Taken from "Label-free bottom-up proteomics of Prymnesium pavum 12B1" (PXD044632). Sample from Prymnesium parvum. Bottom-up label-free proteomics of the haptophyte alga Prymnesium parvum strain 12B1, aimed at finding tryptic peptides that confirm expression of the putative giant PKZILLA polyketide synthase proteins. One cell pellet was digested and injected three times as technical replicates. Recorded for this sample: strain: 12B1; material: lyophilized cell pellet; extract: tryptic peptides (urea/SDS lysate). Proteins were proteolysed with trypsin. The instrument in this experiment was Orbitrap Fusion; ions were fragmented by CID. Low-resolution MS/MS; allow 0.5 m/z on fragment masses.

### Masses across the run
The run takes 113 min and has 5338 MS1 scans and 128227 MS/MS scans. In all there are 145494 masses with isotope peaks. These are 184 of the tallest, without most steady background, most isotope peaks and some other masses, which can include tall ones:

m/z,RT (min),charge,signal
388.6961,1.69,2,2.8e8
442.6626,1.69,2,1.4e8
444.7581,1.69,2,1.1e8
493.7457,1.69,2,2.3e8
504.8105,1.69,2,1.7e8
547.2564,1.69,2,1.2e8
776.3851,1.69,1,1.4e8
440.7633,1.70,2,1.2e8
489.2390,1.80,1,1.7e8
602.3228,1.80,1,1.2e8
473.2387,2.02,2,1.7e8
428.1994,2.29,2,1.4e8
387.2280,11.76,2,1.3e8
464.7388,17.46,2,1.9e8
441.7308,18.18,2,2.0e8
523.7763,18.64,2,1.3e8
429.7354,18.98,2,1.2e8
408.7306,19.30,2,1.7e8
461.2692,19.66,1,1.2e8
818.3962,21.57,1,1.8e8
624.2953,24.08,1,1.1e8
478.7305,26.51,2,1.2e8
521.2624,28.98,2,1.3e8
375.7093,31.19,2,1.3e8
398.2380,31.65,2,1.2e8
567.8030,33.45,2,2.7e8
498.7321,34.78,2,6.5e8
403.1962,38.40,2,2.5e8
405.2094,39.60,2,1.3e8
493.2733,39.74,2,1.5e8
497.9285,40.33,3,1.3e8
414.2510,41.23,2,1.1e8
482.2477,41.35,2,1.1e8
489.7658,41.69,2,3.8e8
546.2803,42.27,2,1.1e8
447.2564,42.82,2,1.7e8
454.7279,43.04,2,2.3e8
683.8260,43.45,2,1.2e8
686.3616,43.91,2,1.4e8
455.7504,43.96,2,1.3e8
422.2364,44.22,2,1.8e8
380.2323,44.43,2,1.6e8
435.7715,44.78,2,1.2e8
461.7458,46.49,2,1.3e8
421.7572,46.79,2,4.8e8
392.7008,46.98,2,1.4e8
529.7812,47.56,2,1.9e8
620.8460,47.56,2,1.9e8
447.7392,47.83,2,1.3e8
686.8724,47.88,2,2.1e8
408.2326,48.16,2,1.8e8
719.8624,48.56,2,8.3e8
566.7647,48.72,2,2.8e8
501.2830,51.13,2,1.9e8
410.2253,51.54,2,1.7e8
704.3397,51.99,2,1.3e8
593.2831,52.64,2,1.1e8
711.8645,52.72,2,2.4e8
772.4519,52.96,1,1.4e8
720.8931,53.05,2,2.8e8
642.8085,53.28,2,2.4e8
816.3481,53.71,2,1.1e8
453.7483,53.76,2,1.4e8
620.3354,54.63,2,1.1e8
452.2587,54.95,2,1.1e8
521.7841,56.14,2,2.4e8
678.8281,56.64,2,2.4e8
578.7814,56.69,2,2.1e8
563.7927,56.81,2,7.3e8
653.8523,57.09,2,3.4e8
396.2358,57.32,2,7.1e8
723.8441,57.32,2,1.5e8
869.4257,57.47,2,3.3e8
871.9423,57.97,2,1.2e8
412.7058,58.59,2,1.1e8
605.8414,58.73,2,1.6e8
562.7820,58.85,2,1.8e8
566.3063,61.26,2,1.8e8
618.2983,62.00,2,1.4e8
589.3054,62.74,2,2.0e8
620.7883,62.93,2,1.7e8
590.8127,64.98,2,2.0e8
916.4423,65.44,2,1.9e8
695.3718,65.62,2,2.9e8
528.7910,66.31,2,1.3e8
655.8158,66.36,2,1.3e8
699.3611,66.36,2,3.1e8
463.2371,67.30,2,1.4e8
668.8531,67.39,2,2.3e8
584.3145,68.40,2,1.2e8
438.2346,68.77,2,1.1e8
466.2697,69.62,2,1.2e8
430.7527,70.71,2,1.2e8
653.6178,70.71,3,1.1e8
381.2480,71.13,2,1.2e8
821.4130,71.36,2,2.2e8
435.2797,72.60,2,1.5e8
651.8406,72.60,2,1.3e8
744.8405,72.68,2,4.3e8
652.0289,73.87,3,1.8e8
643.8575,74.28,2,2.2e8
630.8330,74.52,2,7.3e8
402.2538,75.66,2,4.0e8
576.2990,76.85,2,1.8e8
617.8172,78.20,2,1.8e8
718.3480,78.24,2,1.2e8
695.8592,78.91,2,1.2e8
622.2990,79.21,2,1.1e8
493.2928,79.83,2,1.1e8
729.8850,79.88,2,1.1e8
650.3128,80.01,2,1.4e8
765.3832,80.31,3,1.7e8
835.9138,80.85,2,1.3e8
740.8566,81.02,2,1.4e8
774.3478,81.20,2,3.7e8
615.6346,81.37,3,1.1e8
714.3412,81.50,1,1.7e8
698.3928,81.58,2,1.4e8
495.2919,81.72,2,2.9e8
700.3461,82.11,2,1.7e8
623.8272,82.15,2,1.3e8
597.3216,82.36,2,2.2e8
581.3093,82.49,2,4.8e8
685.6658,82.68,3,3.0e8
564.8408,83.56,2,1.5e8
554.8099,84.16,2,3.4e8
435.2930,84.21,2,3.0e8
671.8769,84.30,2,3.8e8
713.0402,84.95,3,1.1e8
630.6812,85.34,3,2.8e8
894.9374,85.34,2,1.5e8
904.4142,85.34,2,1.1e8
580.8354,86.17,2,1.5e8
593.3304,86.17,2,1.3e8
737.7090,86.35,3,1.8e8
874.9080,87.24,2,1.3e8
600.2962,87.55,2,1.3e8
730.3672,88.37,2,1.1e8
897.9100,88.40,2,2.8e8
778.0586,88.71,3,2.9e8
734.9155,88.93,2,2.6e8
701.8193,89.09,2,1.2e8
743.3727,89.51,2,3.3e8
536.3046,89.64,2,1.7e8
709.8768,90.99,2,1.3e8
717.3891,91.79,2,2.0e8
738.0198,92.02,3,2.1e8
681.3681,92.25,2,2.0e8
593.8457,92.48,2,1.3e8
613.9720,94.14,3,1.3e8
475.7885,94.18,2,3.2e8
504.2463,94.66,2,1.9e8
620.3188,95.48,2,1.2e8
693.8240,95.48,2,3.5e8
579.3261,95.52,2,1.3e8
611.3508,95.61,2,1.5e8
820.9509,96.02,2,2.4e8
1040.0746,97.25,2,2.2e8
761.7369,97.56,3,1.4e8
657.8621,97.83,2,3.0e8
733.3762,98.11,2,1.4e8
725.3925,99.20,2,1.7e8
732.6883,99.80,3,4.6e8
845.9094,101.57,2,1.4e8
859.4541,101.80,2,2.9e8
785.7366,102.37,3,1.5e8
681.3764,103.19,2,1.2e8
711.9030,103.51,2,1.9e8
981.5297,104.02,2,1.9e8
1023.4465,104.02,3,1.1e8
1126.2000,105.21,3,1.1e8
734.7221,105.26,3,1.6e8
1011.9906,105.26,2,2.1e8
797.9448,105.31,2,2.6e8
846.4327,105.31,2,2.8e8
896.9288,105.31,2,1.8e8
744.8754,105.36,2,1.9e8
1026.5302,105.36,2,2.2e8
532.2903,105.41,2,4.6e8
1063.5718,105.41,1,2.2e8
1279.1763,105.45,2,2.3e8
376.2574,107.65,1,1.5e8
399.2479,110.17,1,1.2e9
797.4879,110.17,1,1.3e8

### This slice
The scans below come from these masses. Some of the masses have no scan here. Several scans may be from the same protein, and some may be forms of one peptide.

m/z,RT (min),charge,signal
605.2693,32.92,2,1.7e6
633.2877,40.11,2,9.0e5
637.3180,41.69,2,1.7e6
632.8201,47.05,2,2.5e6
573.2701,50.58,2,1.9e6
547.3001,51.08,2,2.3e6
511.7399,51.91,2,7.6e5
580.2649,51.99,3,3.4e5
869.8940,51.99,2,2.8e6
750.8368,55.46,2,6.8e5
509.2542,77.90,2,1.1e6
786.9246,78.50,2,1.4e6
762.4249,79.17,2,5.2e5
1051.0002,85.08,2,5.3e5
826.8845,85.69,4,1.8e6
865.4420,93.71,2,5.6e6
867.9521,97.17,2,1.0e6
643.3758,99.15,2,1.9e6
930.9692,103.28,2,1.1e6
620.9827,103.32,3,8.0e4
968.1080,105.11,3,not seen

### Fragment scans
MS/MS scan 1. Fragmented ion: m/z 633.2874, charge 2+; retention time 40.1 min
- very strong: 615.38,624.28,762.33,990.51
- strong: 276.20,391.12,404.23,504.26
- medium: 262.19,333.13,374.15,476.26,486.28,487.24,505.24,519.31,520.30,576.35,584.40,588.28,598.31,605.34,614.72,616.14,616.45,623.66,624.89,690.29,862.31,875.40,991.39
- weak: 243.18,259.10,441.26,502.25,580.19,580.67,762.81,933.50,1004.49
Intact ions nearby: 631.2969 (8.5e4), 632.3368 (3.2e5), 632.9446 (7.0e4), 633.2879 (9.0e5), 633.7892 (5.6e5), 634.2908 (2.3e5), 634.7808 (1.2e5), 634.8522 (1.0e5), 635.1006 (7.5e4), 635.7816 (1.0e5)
Shortlist:
- FQDIEGGDAASR, probability 99%
Source protein: EF-hand domain-containing protein (AB1Y20_004262, A0AB34J7P0)
Fragment matches:
| m/z | ion |
|---|---|
| 990.51 | y10 |
| 762.33 | y8 |
| 624.28 | precursor-H2O 2+ |
| 404.23 | y4 |
| 276.20 | b2 |
| 391.12 | b3 |
| 504.26 | b4 |
| 875.40 | y9 |
| 476.26 | a4 |
| 862.31 | b8 |
| 333.13 | y3 |
| 576.35 | y6 |
| 519.31 | y5 |
| 487.24 | b4-NH3 |
| 690.29 | b6 |
| 374.15 | b3-NH3 |
| 605.34 | a5 |
| 505.24 | b4 isotope |
| 262.19 | y2 |
| 991.39 | y10 isotope |
| 486.28 | b4-H2O |
| 1004.49 | b10 |
| 259.10 | b2-NH3 |
| 933.50 | b9 |
| 502.25 | y5-NH3 |

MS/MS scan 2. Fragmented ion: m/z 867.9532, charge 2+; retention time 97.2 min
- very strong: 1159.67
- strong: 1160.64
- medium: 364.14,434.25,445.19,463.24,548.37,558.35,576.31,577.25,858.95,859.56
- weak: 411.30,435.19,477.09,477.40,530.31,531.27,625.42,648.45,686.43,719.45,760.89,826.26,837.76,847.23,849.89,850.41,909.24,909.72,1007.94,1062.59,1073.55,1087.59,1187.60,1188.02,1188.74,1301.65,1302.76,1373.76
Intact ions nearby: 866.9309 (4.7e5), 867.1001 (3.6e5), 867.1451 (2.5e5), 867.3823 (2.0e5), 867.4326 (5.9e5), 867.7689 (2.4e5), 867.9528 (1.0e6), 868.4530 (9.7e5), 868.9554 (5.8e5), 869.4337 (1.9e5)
Shortlist:
- ITFDVPSQQATLTWK, probability 99%
Source protein: Sodium/calcium exchanger membrane region domain-containing protein (AB1Y20_000070, A0AB34K4D0)
Fragment matches:
| m/z | ion |
|---|---|
| 1159.67 | y10 |
| 1160.64 | y10 isotope |
| 576.31 | b5 |
| 558.35 | b5-H2O |
| 858.95 | precursor-H2O 2+ |
| 548.37 | a5 |
| 434.25 | y3 |
| 577.25 | b5 isotope |
| 1373.76 | y12 |
| 648.45 | y5 |
| 1062.59 | y9 |
| 1087.59 | b10 |
| 477.40 | b4 |
| 760.89 | y13 2+ |
| 1301.65 | b12 |
| 719.45 | y6 |
| 530.31 | y4-NH3 |

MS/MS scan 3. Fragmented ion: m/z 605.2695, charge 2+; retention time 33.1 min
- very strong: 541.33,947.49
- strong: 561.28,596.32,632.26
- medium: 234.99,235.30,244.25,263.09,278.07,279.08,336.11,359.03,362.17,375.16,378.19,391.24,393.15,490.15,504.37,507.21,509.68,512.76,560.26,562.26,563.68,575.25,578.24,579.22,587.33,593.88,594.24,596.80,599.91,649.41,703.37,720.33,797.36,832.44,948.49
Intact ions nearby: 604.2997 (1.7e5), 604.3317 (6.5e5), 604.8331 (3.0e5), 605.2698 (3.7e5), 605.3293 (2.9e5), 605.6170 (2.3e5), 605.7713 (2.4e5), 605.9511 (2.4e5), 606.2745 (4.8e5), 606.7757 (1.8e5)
Shortlist:
- YVDEAAADAER, probability 99%
Source protein: HMG box domain-containing protein (AB1Y20_004673, A0AB34IY76)
Fragment matches:
| m/z | ion |
|---|---|
| 947.49 | y9 |
| 632.26 | y6 |
| 596.32 | precursor-H2O 2+ |
| 561.28 | y5 |
| 263.09 | b2 |
| 948.49 | y9 isotope |
| 703.37 | y7 |
| 507.21 | b4 |
| 578.24 | b5 |
| 490.15 | y4 |
| 375.16 | y3 |
| 649.41 | b6 |
| 562.26 | y5 isotope |
| 832.44 | y8 |
| 560.26 | b5-H2O |
| 720.33 | b7 |
| 378.19 | b3 |
| 579.22 | b5 isotope |

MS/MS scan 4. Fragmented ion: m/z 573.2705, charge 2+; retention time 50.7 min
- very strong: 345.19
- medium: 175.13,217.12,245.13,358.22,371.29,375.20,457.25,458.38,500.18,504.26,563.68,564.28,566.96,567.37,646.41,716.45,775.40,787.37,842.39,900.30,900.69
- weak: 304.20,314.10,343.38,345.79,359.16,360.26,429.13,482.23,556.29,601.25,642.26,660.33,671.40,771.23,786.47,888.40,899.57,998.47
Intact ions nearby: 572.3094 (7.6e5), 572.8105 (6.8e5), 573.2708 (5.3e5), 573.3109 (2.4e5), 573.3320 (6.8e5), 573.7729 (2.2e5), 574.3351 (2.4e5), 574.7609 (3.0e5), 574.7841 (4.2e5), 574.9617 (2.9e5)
Shortlist:
- ADALEAAEAER, probability 99%
Source protein: Uncharacterized protein (AB1Y20_009204, A0AB34K4A9)
Fragment matches:
| m/z | ion |
|---|---|
| 564.28 | precursor-H2O 2+ |
| 775.40 | y7 |
| 646.41 | y6 |
| 175.13 | y1 |
| 500.18 | b5 |
| 504.26 | y4 |
| 371.29 | b4 |
| 358.22 | y3-NH3 |
| 375.20 | y3 |
| 842.39 | b9 |
| 304.20 | y2 |
| 642.26 | b7 |
| 482.23 | b5-H2O |
| 771.23 | b8 |
| 888.40 | y8 |

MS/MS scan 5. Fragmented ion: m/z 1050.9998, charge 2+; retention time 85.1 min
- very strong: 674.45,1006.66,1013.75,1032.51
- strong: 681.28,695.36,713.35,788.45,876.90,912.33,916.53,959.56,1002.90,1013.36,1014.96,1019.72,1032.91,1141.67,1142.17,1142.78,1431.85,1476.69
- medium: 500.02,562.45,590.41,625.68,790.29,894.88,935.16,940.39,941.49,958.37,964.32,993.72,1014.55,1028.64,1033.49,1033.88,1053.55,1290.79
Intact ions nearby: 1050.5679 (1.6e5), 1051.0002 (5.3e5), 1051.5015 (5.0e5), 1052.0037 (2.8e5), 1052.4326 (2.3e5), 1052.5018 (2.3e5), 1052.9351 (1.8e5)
Shortlist: unassigned

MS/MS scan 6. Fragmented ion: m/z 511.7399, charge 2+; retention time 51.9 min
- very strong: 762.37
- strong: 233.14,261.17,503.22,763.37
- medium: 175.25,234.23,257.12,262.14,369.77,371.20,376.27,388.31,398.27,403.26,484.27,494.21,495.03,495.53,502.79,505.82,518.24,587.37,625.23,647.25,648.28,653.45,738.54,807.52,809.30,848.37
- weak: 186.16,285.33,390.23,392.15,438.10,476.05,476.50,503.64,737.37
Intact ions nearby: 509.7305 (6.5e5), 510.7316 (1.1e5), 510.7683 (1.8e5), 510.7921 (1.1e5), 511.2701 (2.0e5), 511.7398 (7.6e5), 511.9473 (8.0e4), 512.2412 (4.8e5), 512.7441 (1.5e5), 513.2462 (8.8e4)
Shortlist:
- FLDEDVER, probability 99%
Source protein: EF-hand domain-containing protein (AB1Y20_004262, A0AB34J7P0)
Fragment matches:
| m/z | ion |
|---|---|
| 762.37 | y6 |
| 233.14 | a2 |
| 763.37 | y6 isotope |
| 503.22 | precursor-H2O 2+ |
| 261.17 | b2 |
| 518.24 | y4 |
| 647.25 | y5 |
| 376.27 | b3 |
| 175.25 | y1 |
| 848.37 | b7 |
| 403.26 | y3 |

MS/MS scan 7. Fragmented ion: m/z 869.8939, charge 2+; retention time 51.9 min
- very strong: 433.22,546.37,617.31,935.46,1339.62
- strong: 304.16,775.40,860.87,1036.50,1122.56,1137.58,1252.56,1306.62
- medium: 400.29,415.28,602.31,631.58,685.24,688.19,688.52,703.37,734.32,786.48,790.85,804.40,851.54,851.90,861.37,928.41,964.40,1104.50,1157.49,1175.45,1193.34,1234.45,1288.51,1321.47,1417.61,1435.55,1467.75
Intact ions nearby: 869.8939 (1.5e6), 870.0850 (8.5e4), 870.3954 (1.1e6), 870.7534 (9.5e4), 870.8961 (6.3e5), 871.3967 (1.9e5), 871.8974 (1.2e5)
Shortlist:
- GTIQSDTTC(cam)SAALEER, probability 99%
Source protein: Mitochondrial import receptor subunit TOM40 (AB1Y20_011038, A0AB34INE8)
Fragment matches:
| m/z | ion |
|---|---|
| 1339.62 | y12 |
| 617.31 | y5 |
| 546.37 | y4 |
| 433.22 | y3 |
| 935.46 | y8 |
| 1036.50 | y9 |
| 1137.58 | y10 |
| 1306.62 | b13 |
| 1252.56 | y11 |
| 860.87 | precursor-H2O 2+ |
| 775.40 | y7 |
| 304.16 | y2 |
| 1122.56 | b11 |
| 1104.50 | b11-H2O |
| 703.37 | b7 |
| 1288.51 | b13-H2O |
| 1175.45 | b12-H2O |
| 688.52 | y6 |
| 790.85 | y14 2+ |
| 804.40 | b8 |
| 1435.55 | b14 |
| 964.40 | b9 |
| 1417.61 | b14-H2O |
| 400.29 | b4 |
| 734.32 | y13 2+ |
| 1467.75 | y13 |
| 602.31 | b6 |
| 415.28 | y3-H2O |
| 685.24 | b7-H2O |

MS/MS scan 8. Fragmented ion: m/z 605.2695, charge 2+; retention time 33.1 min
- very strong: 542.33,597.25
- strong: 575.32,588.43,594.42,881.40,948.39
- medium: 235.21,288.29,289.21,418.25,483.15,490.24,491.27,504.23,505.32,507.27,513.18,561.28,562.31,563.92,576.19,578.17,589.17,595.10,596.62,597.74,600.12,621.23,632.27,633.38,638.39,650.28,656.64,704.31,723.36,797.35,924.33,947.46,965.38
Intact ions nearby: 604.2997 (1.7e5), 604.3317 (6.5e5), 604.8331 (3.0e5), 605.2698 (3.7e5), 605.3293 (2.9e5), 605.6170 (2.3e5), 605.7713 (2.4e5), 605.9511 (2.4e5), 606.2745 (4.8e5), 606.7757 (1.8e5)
The same precursor as scan 3 and at about the same time. Shared peaks include scan 3's b4, b5, y4, y5, y6 and y9.
Shortlist:
- YVDEAAADAER, probability 90%
Source protein: HMG box domain-containing protein (AB1Y20_004673, A0AB34IY76)
Fragment matches:
| m/z | ion |
|---|---|
| 597.25 | precursor-NH3 2+ |
| 235.21 | a2 |
| 561.28 | y5 |
| 490.24 | y4 |
| 947.46 | y9 |
| 507.27 | b4 |
| 578.17 | b5 |
| 632.27 | y6 |

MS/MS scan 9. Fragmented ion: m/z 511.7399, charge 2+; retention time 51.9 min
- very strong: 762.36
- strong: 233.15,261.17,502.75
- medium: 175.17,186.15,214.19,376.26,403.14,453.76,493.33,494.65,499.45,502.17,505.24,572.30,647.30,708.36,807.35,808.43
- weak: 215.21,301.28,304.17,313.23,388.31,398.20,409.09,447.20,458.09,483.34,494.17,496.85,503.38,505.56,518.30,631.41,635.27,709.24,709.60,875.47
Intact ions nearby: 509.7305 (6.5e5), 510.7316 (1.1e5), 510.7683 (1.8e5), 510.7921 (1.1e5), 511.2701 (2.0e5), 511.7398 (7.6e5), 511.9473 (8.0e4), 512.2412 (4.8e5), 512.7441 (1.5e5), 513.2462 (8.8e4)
Same precursor as scan 6 and at about the same time. Shared peaks include that scan's b2, b3, y1, y3, y4, y5 and y6.
Shortlist:
- FLDEDVER, probability 99%
Source protein: EF-hand domain-containing protein (AB1Y20_004262, A0AB34J7P0)
Fragment matches:
| m/z | ion |
|---|---|
| 762.36 | y6 |
| 233.15 | a2 |
| 502.75 | precursor-H2O 2+ |
| 261.17 | b2 |
| 647.30 | y5 |
| 376.26 | b3 |
| 403.14 | y3 |
| 175.17 | y1 |
| 505.24 | b4 |
| 875.47 | y7 |
| 518.30 | y4 |
| 304.17 | y2 |

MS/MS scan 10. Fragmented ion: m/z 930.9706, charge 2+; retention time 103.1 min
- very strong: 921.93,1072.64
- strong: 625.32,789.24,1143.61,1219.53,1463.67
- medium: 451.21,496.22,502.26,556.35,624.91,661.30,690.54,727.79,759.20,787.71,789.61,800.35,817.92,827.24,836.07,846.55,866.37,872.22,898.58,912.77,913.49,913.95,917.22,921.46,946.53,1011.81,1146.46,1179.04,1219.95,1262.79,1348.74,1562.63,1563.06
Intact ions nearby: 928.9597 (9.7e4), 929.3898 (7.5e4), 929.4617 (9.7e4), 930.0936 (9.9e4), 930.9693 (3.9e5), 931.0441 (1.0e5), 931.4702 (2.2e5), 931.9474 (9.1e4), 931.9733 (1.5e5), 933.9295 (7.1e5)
Shortlist:
- QAVVDEFPEMGAVEIVK, probability 90%
Source protein: HMG box domain-containing protein (AB1Y20_004673, A0AB34IY76)
Fragment matches:
| m/z | ion |
|---|---|
| 1072.64 | y10 |
| 921.93 | precursor-H2O 2+ |
| 1219.53 | y11 |
| 789.24 | b7 |
| 625.32 | b6-NH3 |
| 1463.67 | y13 |
| 1348.74 | y12 |
| 1146.46 | b10 |
| 846.55 | y8 |
| 1562.63 | y14 |
| 496.22 | b5-NH3 |

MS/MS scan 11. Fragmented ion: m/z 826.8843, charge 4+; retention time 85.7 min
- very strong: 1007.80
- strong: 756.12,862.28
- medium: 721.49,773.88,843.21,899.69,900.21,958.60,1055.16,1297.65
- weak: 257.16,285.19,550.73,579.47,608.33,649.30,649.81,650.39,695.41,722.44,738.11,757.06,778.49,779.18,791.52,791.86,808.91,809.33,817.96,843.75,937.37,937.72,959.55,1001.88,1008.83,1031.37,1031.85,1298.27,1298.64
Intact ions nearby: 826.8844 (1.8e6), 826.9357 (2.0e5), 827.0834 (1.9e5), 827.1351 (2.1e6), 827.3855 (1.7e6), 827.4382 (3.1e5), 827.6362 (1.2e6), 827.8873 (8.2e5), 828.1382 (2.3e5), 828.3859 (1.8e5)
Shortlist:
- AAAAPLLLGGEEEDDEGHGAWDRPSEDAGALGK, probability 90%
Source protein: Sodium/calcium exchanger membrane region domain-containing protein (AB1Y20_000070, A0AB34K4D0)
Fragment matches:
| m/z | ion |
|---|---|
| 1007.80 | y29 3+ |
| 862.28 | y17 2+ or y25 3+ |
| 1055.16 | y31 3+ |
| 721.49 | b8 |
| 900.21 | y26 3+ |
| 843.21 | y24 3+ or b25-H2O 3+ |
| 285.19 | b4 |
| 1031.37 | y30 3+ |
| 937.72 | y27 3+ |
| 778.49 | b9 |
| 791.52 | b16 2+ |
| 722.44 | b8 isotope |
| 257.16 | a4 |

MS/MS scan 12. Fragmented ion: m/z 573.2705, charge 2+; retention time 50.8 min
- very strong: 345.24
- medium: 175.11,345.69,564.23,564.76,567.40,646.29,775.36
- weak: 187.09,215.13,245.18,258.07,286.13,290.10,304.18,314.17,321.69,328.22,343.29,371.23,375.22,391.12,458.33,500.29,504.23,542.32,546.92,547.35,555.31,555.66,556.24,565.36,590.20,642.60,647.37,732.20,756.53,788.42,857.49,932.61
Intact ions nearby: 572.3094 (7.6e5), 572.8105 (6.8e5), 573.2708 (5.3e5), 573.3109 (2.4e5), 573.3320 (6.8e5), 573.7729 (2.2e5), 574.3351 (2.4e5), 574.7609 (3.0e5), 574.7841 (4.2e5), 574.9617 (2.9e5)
The same precursor as scan 4 and at about the same time. Recurring here: scan 4's b4, b5, y1, y2, y3, y4, y6 and y7.
Shortlist:
- ADALEAAEAER, probability 99%
Source protein: Uncharacterized protein (AB1Y20_009204, A0AB34K4A9)
Fragment matches:
| m/z | ion |
|---|---|
| 564.23 | precursor-H2O 2+ |
| 775.36 | y7 |
| 175.11 | y1 |
| 646.29 | y6 |
| 375.22 | y3 |
| 504.23 | y4 |
| 500.29 | b5 |
| 258.07 | b3 |
| 647.37 | y6 isotope |
| 371.23 | b4 |
| 343.29 | a4 |
| 187.09 | b2 |
| 304.18 | y2 |

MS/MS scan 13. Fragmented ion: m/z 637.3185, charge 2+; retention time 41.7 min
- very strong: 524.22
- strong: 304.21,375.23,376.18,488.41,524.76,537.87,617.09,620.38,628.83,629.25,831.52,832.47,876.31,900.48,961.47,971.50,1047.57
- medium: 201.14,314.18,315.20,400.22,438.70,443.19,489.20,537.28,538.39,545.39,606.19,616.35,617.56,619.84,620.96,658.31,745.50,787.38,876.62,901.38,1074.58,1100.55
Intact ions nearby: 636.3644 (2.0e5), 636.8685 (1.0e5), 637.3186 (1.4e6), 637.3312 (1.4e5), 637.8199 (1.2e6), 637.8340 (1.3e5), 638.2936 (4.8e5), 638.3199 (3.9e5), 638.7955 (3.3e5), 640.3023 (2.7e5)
Shortlist:
- AELESQQLAER, probability 99%
Source protein: Uncharacterized protein (AB1Y20_009204, A0AB34K4A9)
Fragment matches:
| m/z | ion |
|---|---|
| 375.23 | y3 |
| 629.25 | precursor-NH3 2+ |
| 304.21 | y2 |
| 488.41 | y4 |
| 831.52 | y7 |
| 616.35 | y5 |
| 201.14 | b2 |
| 443.19 | b4 |
| 658.31 | b6 |
| 537.28 | y9 2+ |
| 314.18 | b3 |

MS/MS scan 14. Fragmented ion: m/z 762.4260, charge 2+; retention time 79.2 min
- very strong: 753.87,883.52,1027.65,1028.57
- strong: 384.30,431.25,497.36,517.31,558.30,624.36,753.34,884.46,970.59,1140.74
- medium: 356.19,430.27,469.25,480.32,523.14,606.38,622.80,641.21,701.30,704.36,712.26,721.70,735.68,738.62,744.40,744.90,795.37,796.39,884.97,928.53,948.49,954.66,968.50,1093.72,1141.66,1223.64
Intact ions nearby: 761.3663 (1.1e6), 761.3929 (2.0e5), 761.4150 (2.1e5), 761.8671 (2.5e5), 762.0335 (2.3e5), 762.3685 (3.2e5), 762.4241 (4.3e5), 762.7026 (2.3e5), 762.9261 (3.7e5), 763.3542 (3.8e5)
Shortlist:
- VANVIGSPELLQQR, probability 90%
Source protein: FAD linked oxidase N-terminal domain-containing protein (AB1Y20_000566, A0AB34K6Y3)
Fragment matches:
| m/z | ion |
|---|---|
| 1027.65 | y9 |
| 753.87 | precursor-H2O 2+ |
| 883.52 | y7 |
| 1140.74 | y10 |
| 884.46 | y7 isotope |
| 497.36 | b5 |
| 970.59 | y8 |
| 624.36 | b7-NH3 |
| 431.25 | y3 |
| 384.30 | b4 |
| 1141.66 | y10 isotope |
| 1093.72 | b11 |
| 356.19 | a4 |
| 480.32 | b5-NH3 |
| 738.62 | b8 |

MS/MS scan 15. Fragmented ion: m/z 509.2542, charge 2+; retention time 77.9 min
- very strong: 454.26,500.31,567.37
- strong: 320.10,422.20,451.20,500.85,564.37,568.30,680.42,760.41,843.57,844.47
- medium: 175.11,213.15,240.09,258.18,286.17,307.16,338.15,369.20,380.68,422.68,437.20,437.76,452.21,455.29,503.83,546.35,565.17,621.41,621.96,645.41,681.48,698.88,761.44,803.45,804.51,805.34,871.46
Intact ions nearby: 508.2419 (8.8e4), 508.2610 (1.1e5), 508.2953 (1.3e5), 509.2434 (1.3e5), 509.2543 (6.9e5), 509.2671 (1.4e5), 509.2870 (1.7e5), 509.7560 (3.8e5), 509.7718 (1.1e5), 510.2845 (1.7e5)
Shortlist:
- SSYLIFC(cam)K, probability 99%
Source protein: HMG box domain-containing protein (AB1Y20_004673, A0AB34IY76)
Fragment matches:
| m/z | ion |
|---|---|
| 454.26 | y3 |
| 500.31 | precursor-H2O 2+ |
| 567.37 | y4 |
| 451.20 | b4 |
| 680.42 | y5 |
| 564.37 | b5 |
| 843.57 | y6 |
| 320.10 | b3-H2O |
| 422.20 | y6 2+ |
| 568.30 | y4 isotope |
| 844.47 | y6 isotope |
| 338.15 | b3 |
| 455.29 | y3 isotope |
| 437.20 | y3-NH3 |
| 307.16 | y2 |
| 681.48 | y5 isotope |
| 452.21 | b4 isotope |
| 175.11 | b2 |
| 871.46 | b7 |
| 546.35 | b5-H2O |

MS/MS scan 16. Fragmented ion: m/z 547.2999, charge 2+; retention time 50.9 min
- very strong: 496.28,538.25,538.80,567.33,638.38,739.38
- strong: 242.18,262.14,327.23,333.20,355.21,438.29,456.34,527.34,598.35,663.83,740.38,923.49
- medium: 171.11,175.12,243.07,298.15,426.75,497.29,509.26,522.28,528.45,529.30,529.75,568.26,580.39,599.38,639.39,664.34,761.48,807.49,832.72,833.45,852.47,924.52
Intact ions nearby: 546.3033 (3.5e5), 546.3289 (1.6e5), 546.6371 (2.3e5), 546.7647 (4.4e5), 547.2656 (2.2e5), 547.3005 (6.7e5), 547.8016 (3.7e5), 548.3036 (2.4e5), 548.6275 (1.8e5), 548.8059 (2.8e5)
Shortlist:
- VAALTAAYASR, probability 99%
Source protein: Amidase domain-containing protein (AB1Y20_004593, A0AB34IWW5)
Fragment matches:
| m/z | ion |
|---|---|
| 739.38 | y7 |
| 538.80 | precursor-H2O 2+ |
| 567.33 | y5 |
| 496.28 | y4 |
| 638.38 | y6 |
| 355.21 | b4 |
| 598.35 | b7 |
| 527.34 | b6 |
| 456.34 | b5 |
| 242.18 | b3 |
| 923.49 | y9 |
| 333.20 | y3 |
| 740.38 | y7 isotope |
| 262.14 | y2 |
| 327.23 | a4 |
| 438.29 | b5-H2O |
| 924.52 | y9 isotope |
| 639.39 | y6 isotope |
| 568.26 | y5 isotope |
| 852.47 | y8 |
| 761.48 | b8 |
| 171.11 | b2 |
| 509.26 | b6-H2O |
| 426.75 | y8 2+ |
| 497.29 | y4 isotope |
| 175.12 | y1 |
| 599.38 | b7 isotope |
| 580.39 | b7-H2O |
| 528.45 | b6 isotope |

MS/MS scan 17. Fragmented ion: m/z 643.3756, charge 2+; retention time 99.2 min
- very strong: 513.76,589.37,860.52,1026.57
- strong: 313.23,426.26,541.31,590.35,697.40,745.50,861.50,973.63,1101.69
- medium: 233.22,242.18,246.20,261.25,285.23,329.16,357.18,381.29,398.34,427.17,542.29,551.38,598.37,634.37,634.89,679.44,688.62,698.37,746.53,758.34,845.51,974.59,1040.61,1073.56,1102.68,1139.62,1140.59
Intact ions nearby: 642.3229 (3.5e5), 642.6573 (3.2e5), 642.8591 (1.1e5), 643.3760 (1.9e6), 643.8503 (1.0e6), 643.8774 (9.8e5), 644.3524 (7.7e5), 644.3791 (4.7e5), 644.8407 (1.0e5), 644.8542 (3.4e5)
Shortlist:
- ALGALDGVPFVVK, probability 99%
Source protein: Amidase domain-containing protein (AB1Y20_004593, A0AB34IWW5)
Fragment matches:
| m/z | ion |
|---|---|
| 589.37 | y5 |
| 860.52 | y8 |
| 697.40 | b8 |
| 745.50 | y7 |
| 973.63 | y9 |
| 313.23 | b4 |
| 541.31 | b6 |
| 590.35 | y5 isotope |
| 426.26 | b5 |
| 861.50 | y8 isotope |
| 1101.69 | y11 |
| 974.59 | y9 isotope |
| 398.34 | a5 |
| 746.53 | y7 isotope |
| 634.37 | precursor-H2O 2+ |
| 242.18 | b3 |
| 1040.61 | b11 |
| 698.37 | b8 isotope |
| 1102.68 | y11 isotope |
| 679.44 | b8-H2O |
| 688.62 | y6 |
| 542.29 | b6 isotope |
| 246.20 | y2 |
| 551.38 | y11 2+ |
| 285.23 | a4 |
| 598.37 | b7 |
| 427.17 | b5 isotope |
| 1139.62 | b12 |

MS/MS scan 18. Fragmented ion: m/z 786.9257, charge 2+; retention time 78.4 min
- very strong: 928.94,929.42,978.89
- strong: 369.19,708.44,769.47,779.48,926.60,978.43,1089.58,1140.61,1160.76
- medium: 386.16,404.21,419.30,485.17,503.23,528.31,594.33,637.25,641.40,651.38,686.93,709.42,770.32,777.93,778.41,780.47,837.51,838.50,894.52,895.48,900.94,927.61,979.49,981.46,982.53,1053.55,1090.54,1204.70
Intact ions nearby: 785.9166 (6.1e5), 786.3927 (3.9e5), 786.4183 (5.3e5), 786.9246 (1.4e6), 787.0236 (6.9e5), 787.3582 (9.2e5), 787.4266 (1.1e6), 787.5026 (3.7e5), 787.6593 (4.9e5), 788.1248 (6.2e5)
Shortlist: not identified

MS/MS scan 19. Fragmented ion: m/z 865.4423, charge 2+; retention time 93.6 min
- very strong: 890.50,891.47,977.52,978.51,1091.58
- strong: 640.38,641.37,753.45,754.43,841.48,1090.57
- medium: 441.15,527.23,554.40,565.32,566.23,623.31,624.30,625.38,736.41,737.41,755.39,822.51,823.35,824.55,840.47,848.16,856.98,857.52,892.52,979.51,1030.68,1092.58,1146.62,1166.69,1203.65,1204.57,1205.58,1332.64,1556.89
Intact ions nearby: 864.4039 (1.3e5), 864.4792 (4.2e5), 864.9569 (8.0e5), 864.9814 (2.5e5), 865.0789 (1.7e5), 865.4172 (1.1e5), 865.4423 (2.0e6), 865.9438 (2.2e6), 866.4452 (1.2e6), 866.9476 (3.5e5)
Shortlist:
- AQAQQILSPDIFDGAR, probability 90%
Source protein: Mitochondrial import receptor subunit TOM40 (AB1Y20_011038, A0AB34INE8)
Fragment matches:
| m/z | ion |
|---|---|
| 977.52 | y9 |
| 890.50 | y8 |
| 1090.57 | y10 |
| 753.45 | b7 |
| 640.38 | b6 |
| 840.47 | b8 |
| 565.32 | y5 |
| 736.41 | b7-NH3 |
| 623.31 | b6-NH3 |
| 1203.65 | y11 |
| 737.41 | b7-NH3 isotope |
| 822.51 | b8-H2O |
| 527.23 | b5 |
| 566.23 | y5 isotope |

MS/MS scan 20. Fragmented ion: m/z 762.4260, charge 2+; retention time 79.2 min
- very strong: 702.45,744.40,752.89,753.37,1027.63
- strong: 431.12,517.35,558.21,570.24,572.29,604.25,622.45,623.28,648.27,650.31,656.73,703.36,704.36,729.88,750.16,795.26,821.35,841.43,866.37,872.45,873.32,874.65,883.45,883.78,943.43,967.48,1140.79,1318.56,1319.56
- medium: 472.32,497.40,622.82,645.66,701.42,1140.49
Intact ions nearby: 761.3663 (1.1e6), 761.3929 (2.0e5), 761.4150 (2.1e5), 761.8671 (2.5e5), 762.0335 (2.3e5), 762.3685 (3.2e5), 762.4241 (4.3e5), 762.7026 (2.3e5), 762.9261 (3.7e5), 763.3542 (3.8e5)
Same precursor as scan 14 and at about the same time. The peaks in common include that scan's b5, y3, y7, y9 and y10.
Shortlist:
- VANVIGSPELLQQR, probability 90%
Source protein: FAD linked oxidase N-terminal domain-containing protein (AB1Y20_000566, A0AB34K6Y3)
Fragment matches:
| m/z | ion |
|---|---|
| 753.37 | precursor-H2O 2+ |
| 1027.63 | y9 |
| 883.45 | y7 |
| 1140.79 | y10 |
| 431.12 | y3 |
| 497.40 | b5 |

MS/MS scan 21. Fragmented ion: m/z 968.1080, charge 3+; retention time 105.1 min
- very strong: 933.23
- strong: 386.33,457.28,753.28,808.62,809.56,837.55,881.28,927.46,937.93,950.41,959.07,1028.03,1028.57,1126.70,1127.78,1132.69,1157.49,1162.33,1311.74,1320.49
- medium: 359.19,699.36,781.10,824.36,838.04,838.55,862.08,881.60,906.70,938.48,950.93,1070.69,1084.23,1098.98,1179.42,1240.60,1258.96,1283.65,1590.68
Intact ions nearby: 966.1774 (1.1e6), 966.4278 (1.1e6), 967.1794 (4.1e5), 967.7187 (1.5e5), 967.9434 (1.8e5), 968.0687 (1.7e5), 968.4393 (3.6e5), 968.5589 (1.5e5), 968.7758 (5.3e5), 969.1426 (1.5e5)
Shortlist:
- FGVLHNVSMGGLQGGGAYEFGANYGEDR, probability 90%
Source protein: Mitochondrial import receptor subunit TOM40 (AB1Y20_011038, A0AB34INE8)
Fragment matches:
| m/z | ion |
|---|---|
| 881.28 | y8 |
| 1028.57 | y9 |
| 950.41 | y19-H2O 2+ |
| 1320.49 | y11 |
| 1157.49 | y10 |
| 753.28 | y6 |
| 937.93 | b19 2+ |
| 1132.69 | b23 2+ |
| 824.36 | y7 |
| 699.36 | b14 2+ |

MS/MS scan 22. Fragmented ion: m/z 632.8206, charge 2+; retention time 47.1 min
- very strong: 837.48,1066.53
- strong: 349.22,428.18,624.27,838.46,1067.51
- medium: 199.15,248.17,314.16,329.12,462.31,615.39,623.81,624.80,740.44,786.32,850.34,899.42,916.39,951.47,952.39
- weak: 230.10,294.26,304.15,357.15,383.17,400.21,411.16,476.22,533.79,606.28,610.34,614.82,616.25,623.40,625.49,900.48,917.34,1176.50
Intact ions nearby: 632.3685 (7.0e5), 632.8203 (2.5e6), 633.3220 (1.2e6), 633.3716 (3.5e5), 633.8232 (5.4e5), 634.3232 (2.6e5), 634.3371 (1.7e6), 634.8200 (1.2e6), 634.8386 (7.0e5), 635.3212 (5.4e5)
Shortlist:
- VVDNPDYITTK, probability 99%
Source protein: Delta(24(24(1)))-sterol reductase (AB1Y20_011163, A0AB34IMC7)
Fragment matches:
| m/z | ion |
|---|---|
| 1066.53 | y9 |
| 837.48 | y7 |
| 1067.51 | y9 isotope |
| 624.27 | precursor-H2O 2+ |
| 428.18 | b4 |
| 349.22 | y3 |
| 838.46 | y7 isotope |
| 951.47 | y8 |
| 314.16 | b3 |
| 199.15 | b2 |
| 462.31 | y4 |
| 916.39 | b8 |
| 786.32 | b7-NH3 |
| 248.17 | y2 |
| 899.42 | b8-NH3 |
| 952.39 | y8 isotope |
| 740.44 | y6 |
| 623.40 | b6-NH3 |
| 304.15 | y5-H2O 2+ |
| 476.22 | y8 2+ |
| 400.21 | a4 |
| 900.48 | b8-NH3 isotope |
| 533.79 | y9 2+ |
| 917.34 | b8 isotope |
| 411.16 | b4-NH3 |
| 230.10 | y2-H2O |

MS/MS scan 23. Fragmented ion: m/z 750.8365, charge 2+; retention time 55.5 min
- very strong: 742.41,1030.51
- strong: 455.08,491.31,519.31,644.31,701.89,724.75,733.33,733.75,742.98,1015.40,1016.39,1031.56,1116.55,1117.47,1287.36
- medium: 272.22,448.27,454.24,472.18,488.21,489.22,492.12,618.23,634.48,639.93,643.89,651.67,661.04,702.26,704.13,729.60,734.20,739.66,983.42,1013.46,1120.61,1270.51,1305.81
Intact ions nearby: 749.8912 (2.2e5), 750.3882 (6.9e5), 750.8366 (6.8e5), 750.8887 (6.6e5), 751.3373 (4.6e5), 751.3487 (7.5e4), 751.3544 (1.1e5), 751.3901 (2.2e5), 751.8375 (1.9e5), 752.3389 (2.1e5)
Shortlist:
- TIGLTSC(cam)NYGSDGR, probability 90%
Source protein: Sodium/calcium exchanger membrane region domain-containing protein (AB1Y20_000070, A0AB34K4D0)
Fragment matches:
| m/z | ion |
|---|---|
| 733.33 | b7 |
| 491.31 | y5 |
| 1116.55 | y10 |
| 1015.40 | y9 |
| 272.22 | b3 |
| 643.89 | y12 2+ |

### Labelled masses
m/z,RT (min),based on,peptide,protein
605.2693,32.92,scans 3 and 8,YVDEAAADAER,HMG box domain-containing protein (A0AB34IY76)
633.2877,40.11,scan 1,FQDIEGGDAASR,EF-hand domain-containing protein (A0AB34J7P0)
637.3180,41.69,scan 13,AELESQQLAER,Uncharacterized protein (A0AB34K4A9)
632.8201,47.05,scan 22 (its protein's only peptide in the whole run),VVDNPDYITTK,Delta(24(24(1)))-sterol reductase (A0AB34IMC7) (rests on one peptide)
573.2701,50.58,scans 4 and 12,ADALEAAEAER,Uncharacterized protein (A0AB34K4A9)
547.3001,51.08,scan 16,VAALTAAYASR,Amidase domain-containing protein (A0AB34IWW5)
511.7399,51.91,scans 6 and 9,FLDEDVER,EF-hand domain-containing protein (A0AB34J7P0)
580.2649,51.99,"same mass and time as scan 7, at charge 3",GTIQSDTTC(cam)SAALEER,Mitochondrial import receptor subunit TOM40 (A0AB34INE8)
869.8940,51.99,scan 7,GTIQSDTTC(cam)SAALEER,Mitochondrial import receptor subunit TOM40 (A0AB34INE8)
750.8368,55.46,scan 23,TIGLTSC(cam)NYGSDGR,Sodium/calcium exchanger membrane region domain-containing protein (A0AB34K4D0)
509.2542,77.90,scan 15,SSYLIFC(cam)K,HMG box domain-containing protein (A0AB34IY76)
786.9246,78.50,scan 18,unknown,-
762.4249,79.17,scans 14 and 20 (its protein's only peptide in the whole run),VANVIGSPELLQQR,FAD linked oxidase N-terminal domain-containing protein (A0AB34K6Y3) (rests on one peptide)
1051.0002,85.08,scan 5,unknown,-
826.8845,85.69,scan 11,AAAAPLLLGGEEEDDEGHGAWDRPSEDAGALGK,Sodium/calcium exchanger membrane region domain-containing protein (A0AB34K4D0)
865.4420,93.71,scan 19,AQAQQILSPDIFDGAR,Mitochondrial import receptor subunit TOM40 (A0AB34INE8)
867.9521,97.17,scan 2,ITFDVPSQQATLTWK,Sodium/calcium exchanger membrane region domain-containing protein (A0AB34K4D0)
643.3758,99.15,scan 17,ALGALDGVPFVVK,Amidase domain-containing protein (A0AB34IWW5)
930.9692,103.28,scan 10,QAVVDEFPEMGAVEIVK,HMG box domain-containing protein (A0AB34IY76)
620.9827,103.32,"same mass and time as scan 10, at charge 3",QAVVDEFPEMGAVEIVK,HMG box domain-containing protein (A0AB34IY76)
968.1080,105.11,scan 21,FGVLHNVSMGGLQGGGAYEFGANYGEDR,Mitochondrial import receptor subunit TOM40 (A0AB34INE8)

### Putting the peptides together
- Scans 1, 6 and 9: 2 peptides of EF-hand domain-containing protein (AB1Y20_004262, A0AB34J7P0). These scans cover residues 397-404 and 803-814 of its 1039 residues.
- Scans 2, 11 and 23: 3 peptides of Sodium/calcium exchanger membrane region domain-containing protein (AB1Y20_000070, A0AB34K4D0). These scans cover residues 366-380, 586-618 and 736-749 of its 849 residues.
- Scans 3, 8, 10 and 15: 3 peptides of HMG box domain-containing protein (AB1Y20_004673, A0AB34IY76). These scans cover residues 263-270, 274-290 and 307-317 of its 498 residues.
- Scans 4, 12 and 13: 2 peptides of Uncharacterized protein (AB1Y20_009204, A0AB34K4A9). These scans cover residues 152-162 and 220-230 of its 287 residues.
- Scans 7, 19 and 21: 3 peptides of Mitochondrial import receptor subunit TOM40 (AB1Y20_011038, A0AB34INE8). These scans cover residues 20-35, 46-73 and 238-253 of its 283 residues.
- Scans 16 and 17: 2 peptides of Amidase domain-containing protein (AB1Y20_004593, A0AB34IWW5). These scans cover residues 124-134 and 187-199 of its 607 residues.